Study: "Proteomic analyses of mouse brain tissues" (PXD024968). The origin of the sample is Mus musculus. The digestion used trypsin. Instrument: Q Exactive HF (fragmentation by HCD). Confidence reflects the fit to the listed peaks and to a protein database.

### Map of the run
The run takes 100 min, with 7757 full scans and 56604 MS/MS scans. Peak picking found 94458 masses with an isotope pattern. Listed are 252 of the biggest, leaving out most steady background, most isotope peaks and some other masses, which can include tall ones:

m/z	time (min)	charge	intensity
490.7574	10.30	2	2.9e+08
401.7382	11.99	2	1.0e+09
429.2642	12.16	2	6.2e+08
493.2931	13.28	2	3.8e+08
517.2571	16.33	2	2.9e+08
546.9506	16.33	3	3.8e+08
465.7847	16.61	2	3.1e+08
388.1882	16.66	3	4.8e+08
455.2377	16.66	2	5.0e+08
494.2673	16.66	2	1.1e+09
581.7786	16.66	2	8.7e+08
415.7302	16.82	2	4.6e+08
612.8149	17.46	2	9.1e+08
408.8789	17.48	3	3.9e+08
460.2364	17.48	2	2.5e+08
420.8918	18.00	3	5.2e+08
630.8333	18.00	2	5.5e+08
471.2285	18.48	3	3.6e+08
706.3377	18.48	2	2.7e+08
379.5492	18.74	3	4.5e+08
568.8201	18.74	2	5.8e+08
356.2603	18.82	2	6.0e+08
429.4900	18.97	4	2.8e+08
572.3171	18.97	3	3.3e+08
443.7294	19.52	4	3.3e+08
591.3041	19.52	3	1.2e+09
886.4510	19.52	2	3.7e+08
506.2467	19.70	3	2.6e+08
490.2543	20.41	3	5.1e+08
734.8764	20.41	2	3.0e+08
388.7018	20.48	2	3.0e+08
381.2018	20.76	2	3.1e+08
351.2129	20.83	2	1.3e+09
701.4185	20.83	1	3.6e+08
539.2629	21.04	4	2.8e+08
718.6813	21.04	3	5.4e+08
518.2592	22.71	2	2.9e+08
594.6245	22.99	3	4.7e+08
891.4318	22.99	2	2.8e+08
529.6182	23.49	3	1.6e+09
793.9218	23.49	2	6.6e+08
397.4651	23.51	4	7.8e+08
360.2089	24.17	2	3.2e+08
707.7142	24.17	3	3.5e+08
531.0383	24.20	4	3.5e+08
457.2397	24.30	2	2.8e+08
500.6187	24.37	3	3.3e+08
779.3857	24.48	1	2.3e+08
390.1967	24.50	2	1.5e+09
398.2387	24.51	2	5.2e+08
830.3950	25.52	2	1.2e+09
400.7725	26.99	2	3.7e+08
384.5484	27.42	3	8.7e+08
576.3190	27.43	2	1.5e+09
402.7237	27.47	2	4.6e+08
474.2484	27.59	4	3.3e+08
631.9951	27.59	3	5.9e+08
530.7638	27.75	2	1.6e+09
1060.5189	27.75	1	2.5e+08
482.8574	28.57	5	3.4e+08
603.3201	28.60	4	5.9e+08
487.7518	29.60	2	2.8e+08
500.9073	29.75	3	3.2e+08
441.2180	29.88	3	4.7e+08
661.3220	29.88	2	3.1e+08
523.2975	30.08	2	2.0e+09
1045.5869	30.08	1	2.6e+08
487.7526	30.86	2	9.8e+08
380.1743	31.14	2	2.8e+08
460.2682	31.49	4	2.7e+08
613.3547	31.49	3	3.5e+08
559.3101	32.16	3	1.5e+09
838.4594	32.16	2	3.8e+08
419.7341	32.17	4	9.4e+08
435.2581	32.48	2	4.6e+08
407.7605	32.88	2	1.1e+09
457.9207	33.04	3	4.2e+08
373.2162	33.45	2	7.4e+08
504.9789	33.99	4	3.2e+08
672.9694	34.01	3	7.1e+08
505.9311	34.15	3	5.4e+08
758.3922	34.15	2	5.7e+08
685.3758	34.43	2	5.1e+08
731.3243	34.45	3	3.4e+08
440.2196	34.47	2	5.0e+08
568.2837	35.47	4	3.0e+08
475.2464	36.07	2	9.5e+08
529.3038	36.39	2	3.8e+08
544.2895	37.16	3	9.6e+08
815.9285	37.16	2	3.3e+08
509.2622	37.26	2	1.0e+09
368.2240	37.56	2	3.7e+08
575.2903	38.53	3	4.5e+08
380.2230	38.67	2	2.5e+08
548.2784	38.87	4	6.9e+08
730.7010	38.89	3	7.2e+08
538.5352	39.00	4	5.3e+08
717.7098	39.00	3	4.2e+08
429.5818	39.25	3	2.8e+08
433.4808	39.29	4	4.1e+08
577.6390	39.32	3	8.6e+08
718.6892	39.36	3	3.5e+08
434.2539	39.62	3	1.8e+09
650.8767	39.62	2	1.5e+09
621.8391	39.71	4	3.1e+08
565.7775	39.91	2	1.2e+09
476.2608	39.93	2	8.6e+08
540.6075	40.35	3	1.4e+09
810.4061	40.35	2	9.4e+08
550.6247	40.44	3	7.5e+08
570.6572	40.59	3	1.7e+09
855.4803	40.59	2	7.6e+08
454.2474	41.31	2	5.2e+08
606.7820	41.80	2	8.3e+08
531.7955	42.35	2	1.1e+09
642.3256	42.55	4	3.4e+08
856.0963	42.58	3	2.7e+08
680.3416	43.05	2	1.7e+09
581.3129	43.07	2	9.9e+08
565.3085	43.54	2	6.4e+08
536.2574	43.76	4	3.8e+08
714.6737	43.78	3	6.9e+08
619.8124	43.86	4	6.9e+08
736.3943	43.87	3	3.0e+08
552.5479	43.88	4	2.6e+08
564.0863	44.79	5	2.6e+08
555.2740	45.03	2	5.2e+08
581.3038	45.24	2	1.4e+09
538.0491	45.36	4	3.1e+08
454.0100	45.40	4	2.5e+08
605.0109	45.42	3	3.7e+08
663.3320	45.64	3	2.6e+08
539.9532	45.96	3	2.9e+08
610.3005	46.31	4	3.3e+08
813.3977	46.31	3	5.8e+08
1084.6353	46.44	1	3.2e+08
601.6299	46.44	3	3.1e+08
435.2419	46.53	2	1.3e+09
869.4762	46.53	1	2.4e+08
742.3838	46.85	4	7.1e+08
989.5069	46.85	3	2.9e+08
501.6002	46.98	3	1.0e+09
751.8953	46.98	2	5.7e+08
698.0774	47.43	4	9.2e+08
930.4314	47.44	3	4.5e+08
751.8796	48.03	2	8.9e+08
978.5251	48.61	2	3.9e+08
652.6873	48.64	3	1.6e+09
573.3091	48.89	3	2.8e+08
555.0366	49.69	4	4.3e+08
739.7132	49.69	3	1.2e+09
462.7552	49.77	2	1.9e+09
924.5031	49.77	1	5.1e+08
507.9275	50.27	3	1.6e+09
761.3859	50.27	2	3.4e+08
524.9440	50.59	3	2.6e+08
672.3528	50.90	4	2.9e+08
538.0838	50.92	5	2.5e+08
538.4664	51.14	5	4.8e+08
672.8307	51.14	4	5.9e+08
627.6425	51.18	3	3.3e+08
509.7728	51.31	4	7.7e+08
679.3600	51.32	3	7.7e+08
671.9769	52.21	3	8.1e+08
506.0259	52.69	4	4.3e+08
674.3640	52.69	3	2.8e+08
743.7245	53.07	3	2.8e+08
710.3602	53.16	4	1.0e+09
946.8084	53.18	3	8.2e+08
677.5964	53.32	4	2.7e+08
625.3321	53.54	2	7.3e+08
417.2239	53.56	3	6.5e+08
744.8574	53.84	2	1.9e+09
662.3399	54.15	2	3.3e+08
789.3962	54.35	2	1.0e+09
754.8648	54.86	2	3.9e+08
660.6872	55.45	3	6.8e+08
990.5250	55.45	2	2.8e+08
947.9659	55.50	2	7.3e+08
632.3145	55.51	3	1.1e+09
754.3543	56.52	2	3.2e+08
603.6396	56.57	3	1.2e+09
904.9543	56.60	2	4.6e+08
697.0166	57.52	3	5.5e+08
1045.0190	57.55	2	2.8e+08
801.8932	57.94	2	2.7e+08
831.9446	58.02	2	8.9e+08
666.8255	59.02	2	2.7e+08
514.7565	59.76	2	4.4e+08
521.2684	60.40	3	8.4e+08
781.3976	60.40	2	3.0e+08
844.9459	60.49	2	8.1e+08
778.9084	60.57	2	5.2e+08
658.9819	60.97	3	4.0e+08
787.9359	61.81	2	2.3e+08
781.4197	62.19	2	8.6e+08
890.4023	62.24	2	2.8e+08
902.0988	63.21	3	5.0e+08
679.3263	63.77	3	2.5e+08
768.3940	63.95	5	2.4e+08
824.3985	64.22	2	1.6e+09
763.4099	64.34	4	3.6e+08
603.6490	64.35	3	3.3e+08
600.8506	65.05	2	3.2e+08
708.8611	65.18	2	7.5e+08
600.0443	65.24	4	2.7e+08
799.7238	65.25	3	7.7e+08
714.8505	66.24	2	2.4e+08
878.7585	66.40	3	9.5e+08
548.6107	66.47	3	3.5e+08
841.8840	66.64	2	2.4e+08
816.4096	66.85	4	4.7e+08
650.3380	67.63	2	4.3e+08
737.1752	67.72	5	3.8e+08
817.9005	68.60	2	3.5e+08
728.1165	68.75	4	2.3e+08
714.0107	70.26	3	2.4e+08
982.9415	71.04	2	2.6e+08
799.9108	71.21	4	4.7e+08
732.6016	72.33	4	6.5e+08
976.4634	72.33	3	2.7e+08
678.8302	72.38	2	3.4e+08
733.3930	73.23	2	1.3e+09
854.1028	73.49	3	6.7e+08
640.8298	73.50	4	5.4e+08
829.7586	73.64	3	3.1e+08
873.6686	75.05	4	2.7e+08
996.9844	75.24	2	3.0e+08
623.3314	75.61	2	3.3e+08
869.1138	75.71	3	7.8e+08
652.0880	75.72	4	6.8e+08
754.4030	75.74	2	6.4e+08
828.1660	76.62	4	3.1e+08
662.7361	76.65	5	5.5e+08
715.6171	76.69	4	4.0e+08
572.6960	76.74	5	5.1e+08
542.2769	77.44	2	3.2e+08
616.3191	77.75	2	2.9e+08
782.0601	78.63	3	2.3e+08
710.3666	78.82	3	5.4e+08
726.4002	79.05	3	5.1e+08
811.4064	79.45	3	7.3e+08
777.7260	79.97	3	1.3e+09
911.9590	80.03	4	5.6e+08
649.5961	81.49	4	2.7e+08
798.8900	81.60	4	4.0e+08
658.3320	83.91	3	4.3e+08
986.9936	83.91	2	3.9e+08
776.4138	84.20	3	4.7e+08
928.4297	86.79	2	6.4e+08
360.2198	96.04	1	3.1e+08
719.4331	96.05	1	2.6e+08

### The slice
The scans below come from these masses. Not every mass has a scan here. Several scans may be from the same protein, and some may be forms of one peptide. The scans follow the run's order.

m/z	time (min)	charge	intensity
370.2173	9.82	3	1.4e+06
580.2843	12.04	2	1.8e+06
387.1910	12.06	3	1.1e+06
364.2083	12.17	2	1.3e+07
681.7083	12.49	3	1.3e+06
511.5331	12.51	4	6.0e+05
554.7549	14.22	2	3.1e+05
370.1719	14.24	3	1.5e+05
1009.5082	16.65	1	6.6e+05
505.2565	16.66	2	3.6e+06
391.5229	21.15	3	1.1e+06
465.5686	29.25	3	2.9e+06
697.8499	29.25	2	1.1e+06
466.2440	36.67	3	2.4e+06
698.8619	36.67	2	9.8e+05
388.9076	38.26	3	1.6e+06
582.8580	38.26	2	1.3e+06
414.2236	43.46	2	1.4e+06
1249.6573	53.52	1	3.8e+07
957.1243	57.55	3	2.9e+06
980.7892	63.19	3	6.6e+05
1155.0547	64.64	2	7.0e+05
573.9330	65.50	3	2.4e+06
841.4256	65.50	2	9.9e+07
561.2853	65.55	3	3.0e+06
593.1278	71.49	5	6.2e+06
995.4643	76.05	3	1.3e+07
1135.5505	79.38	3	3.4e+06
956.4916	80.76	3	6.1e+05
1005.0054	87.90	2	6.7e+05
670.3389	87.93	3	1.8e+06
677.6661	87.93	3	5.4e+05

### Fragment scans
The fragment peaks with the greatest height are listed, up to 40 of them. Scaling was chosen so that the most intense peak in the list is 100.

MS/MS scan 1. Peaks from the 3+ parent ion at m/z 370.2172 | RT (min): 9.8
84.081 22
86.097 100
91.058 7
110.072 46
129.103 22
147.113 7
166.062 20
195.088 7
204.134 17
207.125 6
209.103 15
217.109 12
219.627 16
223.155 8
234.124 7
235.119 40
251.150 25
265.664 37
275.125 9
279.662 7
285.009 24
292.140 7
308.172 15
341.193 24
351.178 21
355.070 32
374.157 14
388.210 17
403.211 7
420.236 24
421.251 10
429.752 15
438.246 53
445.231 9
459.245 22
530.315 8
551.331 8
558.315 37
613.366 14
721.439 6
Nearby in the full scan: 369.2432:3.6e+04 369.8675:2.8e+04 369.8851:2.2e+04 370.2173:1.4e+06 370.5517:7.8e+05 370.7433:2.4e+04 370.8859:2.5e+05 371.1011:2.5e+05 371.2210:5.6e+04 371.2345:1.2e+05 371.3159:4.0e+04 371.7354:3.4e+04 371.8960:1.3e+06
Peptide call: QMKAVFRTK
Estimated probability: 0.80
Also possible: something unlisted (prob. 0.20)
Protein: Mitochondrial amidoxime-reducing component 1 (Mtarc1, Q9CW42), if the peptide is right
Fragment ions: {"84.081": "K-NH3 immonium", "129.103": "y1-H2O+", "147.113": "y1+", "279.662": "b5++", "388.210": "b3+", "459.245": "b4+", "530.315": "a5+", "551.331": "y4+", "558.315": "b5+", "721.439": "y6+"}

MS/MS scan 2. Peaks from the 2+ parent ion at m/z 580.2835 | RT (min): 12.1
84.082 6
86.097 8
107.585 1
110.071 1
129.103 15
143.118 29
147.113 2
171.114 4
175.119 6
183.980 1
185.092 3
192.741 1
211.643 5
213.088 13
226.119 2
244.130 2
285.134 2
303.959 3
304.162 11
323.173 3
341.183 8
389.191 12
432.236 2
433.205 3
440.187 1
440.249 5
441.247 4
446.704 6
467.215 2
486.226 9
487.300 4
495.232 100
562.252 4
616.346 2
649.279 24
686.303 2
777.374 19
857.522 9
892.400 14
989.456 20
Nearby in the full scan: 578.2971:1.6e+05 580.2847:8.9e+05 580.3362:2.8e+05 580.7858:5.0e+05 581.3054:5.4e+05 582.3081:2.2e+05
Peptide call: GLPDKSEEER
Estimated probability: 0.99
Protein: Voltage-dependent L-type calcium channel subunit alpha-1S (Cacna1s, Q02789)
Fragment ions: {"84.082": "K-NH3 immonium", "86.097": "L/I immonium", "143.118": "a2+", "171.114": "b2+", "175.119": "y1+", "185.092": "internal PD-CO", "213.088": "internal PD", "244.130": "internal DK", "304.162": "y2+", "341.183": "internal PDK", "389.191": "y6++", "433.205": "y3+", "446.704": "y7++", "486.226": "y8-H2O++", "495.232": "y8++", "562.252": "y4+", "649.279": "y5+", "686.303": "internal PDKSEE", "777.374": "y6+", "892.400": "y7+", "989.456": "y8+"}

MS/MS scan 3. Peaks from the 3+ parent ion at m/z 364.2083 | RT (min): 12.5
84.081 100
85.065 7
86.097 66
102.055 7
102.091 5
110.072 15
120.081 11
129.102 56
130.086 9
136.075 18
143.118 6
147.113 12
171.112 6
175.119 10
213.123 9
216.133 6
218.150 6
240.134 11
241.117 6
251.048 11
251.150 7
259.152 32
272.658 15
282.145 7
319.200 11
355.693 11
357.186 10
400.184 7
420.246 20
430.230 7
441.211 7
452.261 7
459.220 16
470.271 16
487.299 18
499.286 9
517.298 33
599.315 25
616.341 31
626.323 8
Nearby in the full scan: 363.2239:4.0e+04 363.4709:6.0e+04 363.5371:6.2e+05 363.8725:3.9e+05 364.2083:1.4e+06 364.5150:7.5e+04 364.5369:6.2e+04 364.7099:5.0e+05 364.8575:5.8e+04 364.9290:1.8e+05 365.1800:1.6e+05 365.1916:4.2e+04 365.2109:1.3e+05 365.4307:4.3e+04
Peptide call: SKGEGIPTTAK at M+2
Estimated probability: 0.90
Protein: Voltage-dependent L-type calcium channel subunit alpha-1S (Cacna1s, Q02789)
Fragment ions: {"84.081": "K-NH3 immonium", "86.097": "L/I immonium", "102.055": "E immonium", "129.102": "y1-H2O+", "130.086": "y1-NH3+", "147.113": "y1+", "216.133": "b2+", "218.150": "y2+", "259.152": "y5++", "319.200": "y3+", "420.246": "y4+", "441.211": "b5-H2O+", "459.220": "b5+", "499.286": "y5-H2O+", "517.298": "y5+"}

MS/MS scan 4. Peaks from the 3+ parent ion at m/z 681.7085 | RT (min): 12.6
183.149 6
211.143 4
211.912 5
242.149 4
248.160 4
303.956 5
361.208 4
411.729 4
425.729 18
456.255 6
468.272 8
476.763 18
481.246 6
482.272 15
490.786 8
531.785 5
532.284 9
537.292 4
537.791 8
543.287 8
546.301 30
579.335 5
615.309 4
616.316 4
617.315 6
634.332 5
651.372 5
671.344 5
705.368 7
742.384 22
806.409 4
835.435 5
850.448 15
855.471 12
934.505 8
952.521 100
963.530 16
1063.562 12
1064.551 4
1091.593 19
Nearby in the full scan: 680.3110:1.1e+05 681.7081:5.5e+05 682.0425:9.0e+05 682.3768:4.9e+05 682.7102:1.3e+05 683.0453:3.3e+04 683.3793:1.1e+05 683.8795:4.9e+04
Peptide call: KKGQHAAEIQPLAQSHATK
Estimated probability: 0.99
Protein: Myoglobin (Mb, P04247)
Fragment ions: {"183.149": "internal PL-CO", "211.143": "internal PL", "242.149": "internal IQ", "248.160": "y2+", "361.208": "b7++", "425.729": "b8++", "456.255": "y4+", "476.763": "y9++", "482.272": "b9++", "531.785": "y10-H2O++", "532.284": "y10-NH3++", "537.292": "b10-H2O++", "537.791": "b10-NH3++", "543.287": "y5+", "546.301": "b10++", "579.335": "b5+", "634.332": "internal PLAQSH", "651.372": "b12++", "671.344": "y6+", "742.384": "y7+", "850.448": "b8+", "855.471": "y8+", "934.505": "y9-H2O+", "952.521": "y9+", "963.530": "b9+", "1091.593": "b10+"}

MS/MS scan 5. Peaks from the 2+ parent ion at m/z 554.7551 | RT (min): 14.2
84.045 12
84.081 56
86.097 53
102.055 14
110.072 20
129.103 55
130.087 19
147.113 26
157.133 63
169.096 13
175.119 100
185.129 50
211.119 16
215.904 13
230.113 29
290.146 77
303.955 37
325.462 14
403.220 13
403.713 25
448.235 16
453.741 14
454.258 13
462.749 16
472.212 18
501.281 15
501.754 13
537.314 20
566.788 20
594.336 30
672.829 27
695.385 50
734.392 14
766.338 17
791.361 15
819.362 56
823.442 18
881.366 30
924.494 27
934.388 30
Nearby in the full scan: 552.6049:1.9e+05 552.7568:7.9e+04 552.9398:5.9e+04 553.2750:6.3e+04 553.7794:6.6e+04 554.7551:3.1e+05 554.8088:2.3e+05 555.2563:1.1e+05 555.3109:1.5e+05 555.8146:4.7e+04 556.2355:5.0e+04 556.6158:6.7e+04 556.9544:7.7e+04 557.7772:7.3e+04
Peptide call: ARDEFAEDR
Estimated probability: 0.99
Protein: Acetyl-CoA carboxylase 2 (Acacb, E9Q4Z2)
Fragment ions: {"84.045": "E-H2O immonium", "102.055": "E immonium", "175.119": "y1+", "211.119": "b2-NH3+", "290.146": "y2+", "472.212": "b4+", "766.338": "y6+", "819.362": "b7+", "881.366": "y7+", "934.388": "b8+"}
Looks chimeric with: ALTQTGGPHVK, charge 2, m/z 554.81; its peaks: y1+ 147.113, b2+ 185.129, y5+ 537.314, y6+ 594.336, y7+ 695.385, y8+ 823.442, y9+ 924.494

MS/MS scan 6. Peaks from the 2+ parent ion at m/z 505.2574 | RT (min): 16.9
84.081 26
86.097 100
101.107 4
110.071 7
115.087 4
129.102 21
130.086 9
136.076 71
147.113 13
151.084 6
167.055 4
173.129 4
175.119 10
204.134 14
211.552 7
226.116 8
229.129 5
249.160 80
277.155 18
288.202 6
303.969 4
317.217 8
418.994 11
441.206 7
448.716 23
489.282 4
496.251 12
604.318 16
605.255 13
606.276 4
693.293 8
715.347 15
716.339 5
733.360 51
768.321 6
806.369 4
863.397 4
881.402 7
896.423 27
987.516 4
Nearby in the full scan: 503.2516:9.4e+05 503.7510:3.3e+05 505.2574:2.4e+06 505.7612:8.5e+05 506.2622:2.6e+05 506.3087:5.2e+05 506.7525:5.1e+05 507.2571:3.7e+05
Peptide call: LYEMANLR
Estimated probability: 0.90
Protein: Probable ATP-dependent RNA helicase DHX34 (Dhx34, Q9DBV3)
Fragment ions: {"86.097": "L/I immonium", "136.076": "Y immonium", "175.119": "y1+", "249.160": "a2+", "277.155": "b2+", "288.202": "y2+", "448.716": "y7++", "496.251": "parent-H2O++", "604.318": "y5+", "715.347": "y6-H2O+", "716.339": "y6-NH3+", "733.360": "y6+", "896.423": "y7+"}

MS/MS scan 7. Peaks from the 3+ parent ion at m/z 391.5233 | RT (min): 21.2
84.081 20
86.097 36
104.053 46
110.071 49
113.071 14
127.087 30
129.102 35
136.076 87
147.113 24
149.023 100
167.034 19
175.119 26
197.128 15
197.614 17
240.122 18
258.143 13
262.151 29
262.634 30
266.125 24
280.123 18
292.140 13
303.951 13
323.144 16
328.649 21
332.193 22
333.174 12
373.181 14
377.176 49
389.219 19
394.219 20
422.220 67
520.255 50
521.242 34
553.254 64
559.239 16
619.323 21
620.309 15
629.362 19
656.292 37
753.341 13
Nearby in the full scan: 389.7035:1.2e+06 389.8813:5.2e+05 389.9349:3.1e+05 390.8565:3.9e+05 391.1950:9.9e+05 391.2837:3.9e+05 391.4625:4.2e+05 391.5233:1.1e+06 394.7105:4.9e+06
Peptide call: TGRHNSMNQK
Estimated probability: 0.90
Protein: Coiled-coil domain-containing protein 169 (Ccdc169, Q8BXX9)
Fragment ions: {"84.081": "K-NH3 immonium", "104.053": "M immonium", "110.071": "H immonium", "129.102": "y1-H2O+", "147.113": "y1+", "258.143": "y2-NH3+", "389.219": "y3+", "520.255": "y4+"}

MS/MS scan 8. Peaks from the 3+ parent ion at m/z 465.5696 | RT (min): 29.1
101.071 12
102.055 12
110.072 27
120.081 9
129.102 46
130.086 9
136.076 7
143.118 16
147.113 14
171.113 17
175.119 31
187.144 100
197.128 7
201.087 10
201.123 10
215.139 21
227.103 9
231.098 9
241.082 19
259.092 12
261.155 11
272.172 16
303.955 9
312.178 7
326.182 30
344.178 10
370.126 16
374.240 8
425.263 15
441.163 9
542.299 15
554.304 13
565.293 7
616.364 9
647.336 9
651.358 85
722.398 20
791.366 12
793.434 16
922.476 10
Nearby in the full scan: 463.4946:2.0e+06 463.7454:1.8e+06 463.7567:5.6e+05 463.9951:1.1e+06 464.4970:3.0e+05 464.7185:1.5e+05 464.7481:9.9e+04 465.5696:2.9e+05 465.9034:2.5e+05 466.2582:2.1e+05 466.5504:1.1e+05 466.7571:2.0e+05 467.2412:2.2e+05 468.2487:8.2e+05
Peptide call: TIEEEAAPEIHR
Estimated probability: 0.99
Protein: Voltage-dependent L-type calcium channel subunit alpha-1S (Cacna1s, Q02789)
Fragment ions: {"102.055": "E immonium", "110.072": "H immonium", "175.119": "y1+", "187.144": "a2+", "197.128": "b2-H2O+", "201.087": "internal EA", "215.139": "b2+", "227.103": "internal PE", "231.098": "internal EE-CO", "241.082": "internal EE-H2O", "259.092": "internal EE", "312.178": "y2+", "326.182": "y5++", "344.178": "b3+", "425.263": "y3+", "554.304": "y4+", "651.358": "y5+", "722.398": "y6+", "793.434": "y7+", "922.476": "y8+"}

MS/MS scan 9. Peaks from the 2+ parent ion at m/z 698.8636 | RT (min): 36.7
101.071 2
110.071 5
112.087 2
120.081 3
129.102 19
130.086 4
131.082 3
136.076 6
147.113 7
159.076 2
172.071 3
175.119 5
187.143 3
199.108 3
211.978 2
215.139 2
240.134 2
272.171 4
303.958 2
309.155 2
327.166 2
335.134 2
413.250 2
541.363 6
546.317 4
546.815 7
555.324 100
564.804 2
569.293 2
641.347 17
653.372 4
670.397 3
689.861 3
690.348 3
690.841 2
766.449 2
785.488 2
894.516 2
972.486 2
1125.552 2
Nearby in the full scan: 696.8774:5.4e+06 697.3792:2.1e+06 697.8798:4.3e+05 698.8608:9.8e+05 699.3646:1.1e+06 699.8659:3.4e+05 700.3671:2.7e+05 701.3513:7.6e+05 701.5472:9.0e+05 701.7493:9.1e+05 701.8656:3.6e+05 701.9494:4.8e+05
Peptide call: DGDPTQIELRPR
Estimated probability: 0.99
Protein: Voltage-dependent L-type calcium channel subunit alpha-1S (Cacna1s, Q02789)
Fragment ions: {"101.071": "Q immonium", "112.087": "R-NH3 immonium", "175.119": "y1+", "199.108": "internal PT", "272.171": "y2+", "309.155": "internal PTQ-H2O", "327.166": "internal PTQ", "546.317": "y9-H2O++", "546.815": "y9-NH3++", "555.324": "y9++", "569.293": "internal PTQIE", "641.347": "y11++", "653.372": "y5-NH3+", "670.397": "y5+", "689.861": "parent-H2O++", "690.348": "parent-NH3++", "766.449": "y6-NH3+", "894.516": "y7-NH3+", "1125.552": "b10+"}

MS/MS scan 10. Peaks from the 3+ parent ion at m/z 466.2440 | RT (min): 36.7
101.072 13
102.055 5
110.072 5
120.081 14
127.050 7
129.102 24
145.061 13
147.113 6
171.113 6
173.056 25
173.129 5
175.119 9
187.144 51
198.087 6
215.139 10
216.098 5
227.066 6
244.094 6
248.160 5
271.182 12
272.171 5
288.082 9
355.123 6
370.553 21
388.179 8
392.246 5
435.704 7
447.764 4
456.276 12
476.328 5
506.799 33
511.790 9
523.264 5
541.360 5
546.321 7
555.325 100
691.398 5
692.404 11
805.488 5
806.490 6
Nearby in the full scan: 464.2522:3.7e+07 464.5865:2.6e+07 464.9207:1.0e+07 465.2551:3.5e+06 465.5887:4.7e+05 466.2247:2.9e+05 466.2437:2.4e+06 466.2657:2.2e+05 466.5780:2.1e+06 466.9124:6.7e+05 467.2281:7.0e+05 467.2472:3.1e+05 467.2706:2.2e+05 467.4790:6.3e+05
Same neutral mass as scan 9, at another charge and at about the same time. The peaks in common include scan 9's y1+, y2+ and y9++.
Peptide call: DGDPTQIELRPR
Estimated probability: 0.99
Protein: Voltage-dependent L-type calcium channel subunit alpha-1S (Cacna1s, Q02789)
Fragment ions: {"101.072": "Q immonium", "102.055": "E immonium", "145.061": "a2+", "173.056": "b2+", "175.119": "y1+", "271.182": "y4++", "272.171": "y2+", "288.082": "b3+", "370.553": "y9+++", "392.246": "y6++", "447.764": "y7-NH3++", "456.276": "y7++", "506.799": "y8++", "541.360": "y4+", "546.321": "y9-H2O++", "555.325": "y9++"}

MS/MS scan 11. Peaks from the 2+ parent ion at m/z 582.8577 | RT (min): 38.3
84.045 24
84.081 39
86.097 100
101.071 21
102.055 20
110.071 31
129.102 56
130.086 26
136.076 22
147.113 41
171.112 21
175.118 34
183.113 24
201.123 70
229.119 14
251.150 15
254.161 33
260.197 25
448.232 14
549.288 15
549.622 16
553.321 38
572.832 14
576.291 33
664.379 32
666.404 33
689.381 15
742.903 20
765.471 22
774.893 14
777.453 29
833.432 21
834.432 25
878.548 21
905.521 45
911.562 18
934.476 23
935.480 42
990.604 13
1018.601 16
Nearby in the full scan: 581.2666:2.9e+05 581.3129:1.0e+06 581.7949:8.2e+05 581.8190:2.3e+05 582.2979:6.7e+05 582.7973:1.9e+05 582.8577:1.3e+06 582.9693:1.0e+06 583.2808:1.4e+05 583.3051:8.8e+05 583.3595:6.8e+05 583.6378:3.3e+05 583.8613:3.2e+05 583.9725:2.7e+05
Peptide call: PRPLAELQLK
Estimated probability: 0.99
Protein: Voltage-dependent L-type calcium channel subunit alpha-1S (Cacna1s, Q02789)
Fragment ions: {"84.045": "E-H2O immonium", "84.081": "K-NH3 immonium", "86.097": "L/I immonium", "101.071": "Q immonium", "102.055": "E immonium", "129.102": "y1-H2O+", "130.086": "y1-NH3+", "147.113": "y1+", "254.161": "b2+", "260.197": "y2+", "664.379": "b6+", "777.453": "b7+", "905.521": "b8+", "911.562": "y8+", "990.604": "a9+", "1018.601": "b9+"}

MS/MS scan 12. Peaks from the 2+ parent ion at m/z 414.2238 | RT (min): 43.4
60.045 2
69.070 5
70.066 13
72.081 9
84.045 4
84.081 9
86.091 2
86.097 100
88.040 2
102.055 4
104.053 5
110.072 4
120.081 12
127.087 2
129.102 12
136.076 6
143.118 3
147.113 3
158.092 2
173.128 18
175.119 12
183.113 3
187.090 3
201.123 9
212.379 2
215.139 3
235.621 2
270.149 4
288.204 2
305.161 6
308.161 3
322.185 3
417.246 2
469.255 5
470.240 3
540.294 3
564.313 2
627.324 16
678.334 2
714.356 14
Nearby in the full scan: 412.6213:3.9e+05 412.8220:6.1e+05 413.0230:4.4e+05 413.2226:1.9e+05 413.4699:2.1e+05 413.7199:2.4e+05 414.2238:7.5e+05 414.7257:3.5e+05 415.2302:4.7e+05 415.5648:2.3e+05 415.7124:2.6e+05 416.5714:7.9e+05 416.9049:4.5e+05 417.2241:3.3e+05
Peptide call: ISSAFFR
Estimated probability: 0.99
Protein: Voltage-dependent L-type calcium channel subunit alpha-1S (Cacna1s, Q02789)
Fragment ions: {"60.045": "S immonium", "86.097": "L/I immonium", "120.081": "F immonium", "158.092": "y1-NH3+", "173.128": "a2+", "175.119": "y1+", "183.113": "b2-H2O+", "201.123": "b2+", "305.161": "y2-NH3+", "322.185": "y2+", "469.255": "y3+", "540.294": "y4+", "627.324": "y5+", "714.356": "y6+"}

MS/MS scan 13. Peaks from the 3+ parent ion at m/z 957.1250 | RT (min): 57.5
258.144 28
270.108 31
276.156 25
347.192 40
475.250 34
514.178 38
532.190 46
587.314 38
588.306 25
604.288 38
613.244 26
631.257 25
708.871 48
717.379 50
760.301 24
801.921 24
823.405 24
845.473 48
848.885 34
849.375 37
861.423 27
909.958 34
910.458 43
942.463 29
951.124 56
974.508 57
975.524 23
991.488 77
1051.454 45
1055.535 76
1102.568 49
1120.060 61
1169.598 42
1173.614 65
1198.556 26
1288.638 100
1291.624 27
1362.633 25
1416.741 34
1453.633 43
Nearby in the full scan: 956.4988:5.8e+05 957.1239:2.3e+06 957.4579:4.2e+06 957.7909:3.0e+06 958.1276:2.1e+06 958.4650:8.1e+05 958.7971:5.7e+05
Peptide call: none found

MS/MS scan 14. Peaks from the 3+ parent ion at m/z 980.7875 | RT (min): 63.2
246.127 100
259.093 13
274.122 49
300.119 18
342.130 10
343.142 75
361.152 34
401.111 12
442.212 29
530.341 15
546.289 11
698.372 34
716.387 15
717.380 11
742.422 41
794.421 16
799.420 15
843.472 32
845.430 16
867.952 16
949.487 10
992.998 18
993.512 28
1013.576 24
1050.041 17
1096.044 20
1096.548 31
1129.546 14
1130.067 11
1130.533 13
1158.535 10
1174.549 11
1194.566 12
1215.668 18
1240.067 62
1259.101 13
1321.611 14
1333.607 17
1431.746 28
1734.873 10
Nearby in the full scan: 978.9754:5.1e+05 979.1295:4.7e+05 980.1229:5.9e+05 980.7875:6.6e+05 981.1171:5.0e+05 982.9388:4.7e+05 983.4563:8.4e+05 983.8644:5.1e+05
Peptide call: C[Carbamidomethyl]ISVPEDVYEQGC[Carbamidomethyl]VKDVDEGLQAAEK at M+2
Estimated probability: 0.90
Protein: Acetyl-CoA carboxylase 2 (Acacb, E9Q4Z2)
Fragment ions: {"246.127": "a2+", "274.122": "b2+", "342.130": "internal PED", "343.142": "b3-H2O+", "361.152": "b3+", "442.212": "b4-H2O+", "546.289": "y5+", "698.372": "y7-H2O+", "716.387": "y7+", "845.430": "y8+", "1174.549": "y11+", "1240.067": "y22++"}

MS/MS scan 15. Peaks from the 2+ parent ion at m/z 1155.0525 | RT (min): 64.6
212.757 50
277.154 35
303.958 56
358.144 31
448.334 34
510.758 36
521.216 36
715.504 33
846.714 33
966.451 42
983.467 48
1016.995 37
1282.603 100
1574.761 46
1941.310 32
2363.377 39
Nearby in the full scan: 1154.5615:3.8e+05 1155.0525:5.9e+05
Peptide call: no peptide assigned

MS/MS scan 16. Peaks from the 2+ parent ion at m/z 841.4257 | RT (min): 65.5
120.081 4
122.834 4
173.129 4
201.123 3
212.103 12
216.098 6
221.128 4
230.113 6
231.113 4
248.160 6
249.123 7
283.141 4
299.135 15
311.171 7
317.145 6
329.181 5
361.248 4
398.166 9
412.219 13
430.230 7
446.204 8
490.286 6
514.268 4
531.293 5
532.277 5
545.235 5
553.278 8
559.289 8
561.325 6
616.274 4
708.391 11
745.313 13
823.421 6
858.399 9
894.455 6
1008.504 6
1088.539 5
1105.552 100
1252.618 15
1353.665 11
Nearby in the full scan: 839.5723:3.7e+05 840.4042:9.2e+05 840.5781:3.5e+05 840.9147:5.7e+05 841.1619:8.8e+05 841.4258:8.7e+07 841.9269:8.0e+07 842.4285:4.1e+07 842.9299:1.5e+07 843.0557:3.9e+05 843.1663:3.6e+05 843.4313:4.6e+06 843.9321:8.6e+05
Peptide call: LSQTFPNADFAEITK
Estimated probability: 0.99
Protein: Albumin (Alb, P07724)
Fragment ions: {"120.081": "F immonium", "173.129": "a2+", "201.123": "b2+", "212.103": "internal PN", "216.098": "internal SQ", "221.128": "internal TF-CO", "230.113": "internal QT", "231.113": "internal TF-H2O", "248.160": "y2+", "249.123": "internal TF", "283.141": "internal PNA", "299.135": "internal SQT-H2O", "311.171": "b3-H2O+", "317.145": "internal SQT", "329.181": "b3+", "361.248": "y3+", "398.166": "internal PNAD", "412.219": "y7++", "430.230": "b4+", "490.286": "y4+", "545.235": "internal PNADF", "553.278": "y10++", "559.289": "b5-H2O+", "561.325": "y5+", "616.274": "internal PNADFA", "708.391": "y6+", "823.421": "y7+", "894.455": "y8+", "1008.504": "y9+", "1105.552": "y10+", "1252.618": "y11+", "1353.665": "y12+"}

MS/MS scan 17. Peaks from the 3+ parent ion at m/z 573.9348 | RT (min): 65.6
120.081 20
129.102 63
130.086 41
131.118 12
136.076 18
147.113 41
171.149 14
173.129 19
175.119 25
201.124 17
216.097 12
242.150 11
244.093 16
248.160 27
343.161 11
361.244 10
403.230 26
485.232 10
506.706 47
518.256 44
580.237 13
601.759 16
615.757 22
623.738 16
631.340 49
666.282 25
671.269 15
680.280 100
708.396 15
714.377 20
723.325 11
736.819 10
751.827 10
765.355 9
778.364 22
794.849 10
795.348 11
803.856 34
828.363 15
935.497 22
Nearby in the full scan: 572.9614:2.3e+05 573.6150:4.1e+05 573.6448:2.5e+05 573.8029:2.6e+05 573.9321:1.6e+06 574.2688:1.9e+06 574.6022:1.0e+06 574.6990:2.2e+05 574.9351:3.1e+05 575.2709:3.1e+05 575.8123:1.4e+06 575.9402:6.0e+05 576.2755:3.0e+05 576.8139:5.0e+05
Peptide call: LSQTFPNADFAEITK and a calcium ion in place of two protons (+37.947 Da), position not fixed by the fragments
Estimated probability: 0.40
Also possible: something unlisted (prob. 0.60)
Protein: Albumin (Alb, P07724), if the peptide is right
Fragment ions: {"120.081": "F immonium", "129.102": "y1-H2O+", "130.086": "y1-NH3+", "147.113": "y1+", "173.129": "a2+", "201.124": "b2+", "248.160": "y2+", "361.244": "y3+", "708.396": "y6+", "751.827": "y13-NH3++", "794.849": "y14-H2O++", "795.348": "y14-NH3++", "803.856": "y14++"}

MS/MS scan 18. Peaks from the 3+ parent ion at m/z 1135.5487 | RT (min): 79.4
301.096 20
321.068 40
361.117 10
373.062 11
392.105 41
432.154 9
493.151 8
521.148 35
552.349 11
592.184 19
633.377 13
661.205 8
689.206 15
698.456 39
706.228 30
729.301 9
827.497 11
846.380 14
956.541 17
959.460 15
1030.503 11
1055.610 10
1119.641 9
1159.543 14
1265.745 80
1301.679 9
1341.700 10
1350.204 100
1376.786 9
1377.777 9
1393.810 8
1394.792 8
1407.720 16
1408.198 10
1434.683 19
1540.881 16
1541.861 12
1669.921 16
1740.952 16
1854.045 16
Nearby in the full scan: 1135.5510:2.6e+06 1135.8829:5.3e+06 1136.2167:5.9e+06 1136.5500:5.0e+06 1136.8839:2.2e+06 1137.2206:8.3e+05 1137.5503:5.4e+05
Peptide call: C[Carbamidomethyl]C[Carbamidomethyl]AEANPPAC[Carbamidomethyl]YGTVLAEFQPLVEEPKNLVK
Estimated probability: 0.99
Protein: Albumin (Alb, P07724)
Fragment ions: {"321.068": "b2+", "361.117": "internal C[Carbamidomethyl]AE", "392.105": "b3+", "432.154": "internal C[Carbamidomethyl]AEA", "493.151": "a4+", "521.148": "b4+", "552.349": "internal PKNLV", "592.184": "b5+", "633.377": "y11++", "689.206": "b6-NH3+", "698.456": "y6+", "706.228": "b6+", "827.497": "y7+", "956.541": "y8+", "1055.610": "y9+", "1265.745": "y11+", "1301.679": "y23++", "1341.700": "y24-NH3++", "1350.204": "y24++", "1376.786": "y12-NH3+", "1377.777": "y12-NH3+ isotope", "1393.810": "y12+", "1540.881": "y13+", "1669.921": "y14+", "1740.952": "y15+", "1854.045": "y16+"}

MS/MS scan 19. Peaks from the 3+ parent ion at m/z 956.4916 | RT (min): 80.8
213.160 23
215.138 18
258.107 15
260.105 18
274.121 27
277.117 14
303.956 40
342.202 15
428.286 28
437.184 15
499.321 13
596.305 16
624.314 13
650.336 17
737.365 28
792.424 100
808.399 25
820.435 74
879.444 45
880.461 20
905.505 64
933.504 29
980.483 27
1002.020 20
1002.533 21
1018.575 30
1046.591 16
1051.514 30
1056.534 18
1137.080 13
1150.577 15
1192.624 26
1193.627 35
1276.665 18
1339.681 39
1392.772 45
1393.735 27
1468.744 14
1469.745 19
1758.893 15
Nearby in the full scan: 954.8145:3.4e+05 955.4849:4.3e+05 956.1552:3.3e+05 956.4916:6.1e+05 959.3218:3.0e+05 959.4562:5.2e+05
Peptide call: no peptide assigned

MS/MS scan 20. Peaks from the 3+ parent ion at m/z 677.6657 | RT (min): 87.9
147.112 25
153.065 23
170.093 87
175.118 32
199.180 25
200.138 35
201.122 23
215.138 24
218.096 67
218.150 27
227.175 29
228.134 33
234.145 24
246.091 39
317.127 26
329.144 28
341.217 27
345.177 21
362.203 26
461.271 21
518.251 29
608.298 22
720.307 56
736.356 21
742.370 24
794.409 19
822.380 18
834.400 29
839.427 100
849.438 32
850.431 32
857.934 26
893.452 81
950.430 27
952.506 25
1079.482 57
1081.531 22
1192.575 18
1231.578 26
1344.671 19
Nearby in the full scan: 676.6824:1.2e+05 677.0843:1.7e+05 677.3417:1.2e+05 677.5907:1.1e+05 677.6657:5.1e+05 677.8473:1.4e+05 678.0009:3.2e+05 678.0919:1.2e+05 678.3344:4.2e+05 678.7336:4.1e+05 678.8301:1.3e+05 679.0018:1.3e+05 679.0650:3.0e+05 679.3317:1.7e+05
Peptide call: NMAEQIIQEIYSQVQSK and a sodium ion in place of a proton (+21.982 Da), position not fixed by the fragments
Estimated probability: 0.90
Protein: Transketolase (Tkt, P40142)
Fragment ions: {"147.112": "y1+", "199.180": "internal II-CO", "200.138": "internal QV-CO", "218.096": "a2+", "227.175": "internal II", "228.134": "internal QV", "234.145": "y2+", "246.091": "b2+", "317.127": "b3+", "329.144": "internal AEQ", "345.177": "y3-NH3+", "362.203": "y3+", "461.271": "y4+", "839.427": "y7+", "857.934": "y14++", "893.452": "y15++", "952.506": "y8+", "1079.482": "b9+", "1192.575": "b10+", "1231.578": "y10+", "1344.671": "y11+"}

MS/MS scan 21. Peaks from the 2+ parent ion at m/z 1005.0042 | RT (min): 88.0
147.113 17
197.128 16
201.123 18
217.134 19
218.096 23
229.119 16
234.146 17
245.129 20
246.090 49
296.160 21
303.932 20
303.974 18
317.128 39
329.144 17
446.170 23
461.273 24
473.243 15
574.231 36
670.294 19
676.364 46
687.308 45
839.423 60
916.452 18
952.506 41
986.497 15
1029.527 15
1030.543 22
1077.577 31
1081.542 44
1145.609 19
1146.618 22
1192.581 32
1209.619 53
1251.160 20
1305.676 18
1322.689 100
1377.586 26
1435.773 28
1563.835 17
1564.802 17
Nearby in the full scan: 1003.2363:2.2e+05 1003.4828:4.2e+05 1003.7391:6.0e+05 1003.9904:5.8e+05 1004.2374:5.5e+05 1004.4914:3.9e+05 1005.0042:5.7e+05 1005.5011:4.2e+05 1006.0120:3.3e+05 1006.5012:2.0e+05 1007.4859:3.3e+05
Relative to scan 20, the neutral mass is about 21.98 Da lighter. Recurring here: scan 20's b2+, b3+, y1+, y2+, y4+, y7+ and y8+. Shifted by that mass: scan 20's y10+ to 1209.619, y11+ to 1322.689.
Peptide call: NMAEQIIQEIYSQVQSK
Estimated probability: 0.99
Protein: Transketolase (Tkt, P40142)
Fragment ions: {"147.113": "y1+", "218.096": "a2+", "234.146": "y2+", "246.090": "b2+", "317.128": "b3+", "329.144": "internal AEQ", "446.170": "b4+", "461.273": "y4+", "574.231": "b5+", "670.294": "b6-NH3+", "676.364": "y6+", "687.308": "b6+", "839.423": "y7+", "952.506": "y8+", "1081.542": "y9+", "1192.581": "y10-NH3+", "1209.619": "y10+", "1305.676": "y11-NH3+", "1322.689": "y11+", "1435.773": "y12+", "1563.835": "y13+"}

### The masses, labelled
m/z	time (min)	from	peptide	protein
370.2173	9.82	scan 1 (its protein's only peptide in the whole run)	QMKAVFRTK (uncertain)	Mtarc1, if the peptide is right (rests on one peptide)
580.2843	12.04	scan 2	GLPDKSEEER	Cacna1s
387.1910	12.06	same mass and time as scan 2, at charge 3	GLPDKSEEER	Cacna1s
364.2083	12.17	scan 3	SKGEGIPTTAK at M+2	Cacna1s
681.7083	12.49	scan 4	KKGQHAAEIQPLAQSHATK	Mb
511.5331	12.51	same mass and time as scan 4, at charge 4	KKGQHAAEIQPLAQSHATK	Mb
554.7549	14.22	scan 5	ARDEFAEDR	Acacb
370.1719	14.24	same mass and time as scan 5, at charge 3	ARDEFAEDR	Acacb
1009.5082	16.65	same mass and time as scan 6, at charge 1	LYEMANLR	Dhx34
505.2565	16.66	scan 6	LYEMANLR	Dhx34
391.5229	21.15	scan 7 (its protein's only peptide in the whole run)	TGRHNSMNQK	Ccdc169 (rests on one peptide)
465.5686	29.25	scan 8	TIEEEAAPEIHR	Cacna1s
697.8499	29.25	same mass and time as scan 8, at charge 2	TIEEEAAPEIHR	Cacna1s
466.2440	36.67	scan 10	DGDPTQIELRPR	Cacna1s
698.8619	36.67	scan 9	DGDPTQIELRPR	Cacna1s
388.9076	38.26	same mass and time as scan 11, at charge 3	PRPLAELQLK	Cacna1s
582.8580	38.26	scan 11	PRPLAELQLK	Cacna1s
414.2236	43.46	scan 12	ISSAFFR	Cacna1s
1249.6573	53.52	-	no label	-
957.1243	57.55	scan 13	no label	-
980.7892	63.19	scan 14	C[Carbamidomethyl]ISVPEDVYEQGC[Carbamidomethyl]VKDVDEGLQAAEK at M+2	Acacb
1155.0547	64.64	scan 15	no label	-
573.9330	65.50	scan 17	LSQTFPNADFAEITK + a calcium ion in place of two protons (+37.947 Da) (site open) (only a guess)	Alb, if the peptide is right
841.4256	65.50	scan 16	LSQTFPNADFAEITK	Alb
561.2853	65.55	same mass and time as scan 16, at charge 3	LSQTFPNADFAEITK	Alb
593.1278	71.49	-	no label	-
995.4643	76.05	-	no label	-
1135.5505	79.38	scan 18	C[Carbamidomethyl]C[Carbamidomethyl]AEANPPAC[Carbamidomethyl]YGTVLAEFQPLVEEPKNLVK	Alb
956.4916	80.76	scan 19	no label	-
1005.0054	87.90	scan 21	NMAEQIIQEIYSQVQSK	Tkt
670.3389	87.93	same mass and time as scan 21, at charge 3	NMAEQIIQEIYSQVQSK	Tkt
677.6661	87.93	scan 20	NMAEQIIQEIYSQVQSK plus a sodium ion in place of a proton (+21.982 Da), site not determined	Tkt

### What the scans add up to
- Scans 2, 3, 8, 9, 10, 11 and 12: 6 peptides of Voltage-dependent L-type calcium channel subunit alpha-1S (Cacna1s, Q02789). These scans cover residues 689-698, 709-719, 758-767, 977-988, 1230-1236 and 1561-1572 of its 1852 residues.
- Scans 5 and 14: 2 peptides of Acetyl-CoA carboxylase 2 (Acacb, E9Q4Z2). These scans cover residues 411-436 and 1469-1477 of its 2448 residues.
- Scans 16 and 18: 2 peptides of Albumin (Alb, P07724). These scans cover residues 243-257 and 384-413 of its 608 residues. Scan 17 may belong here too.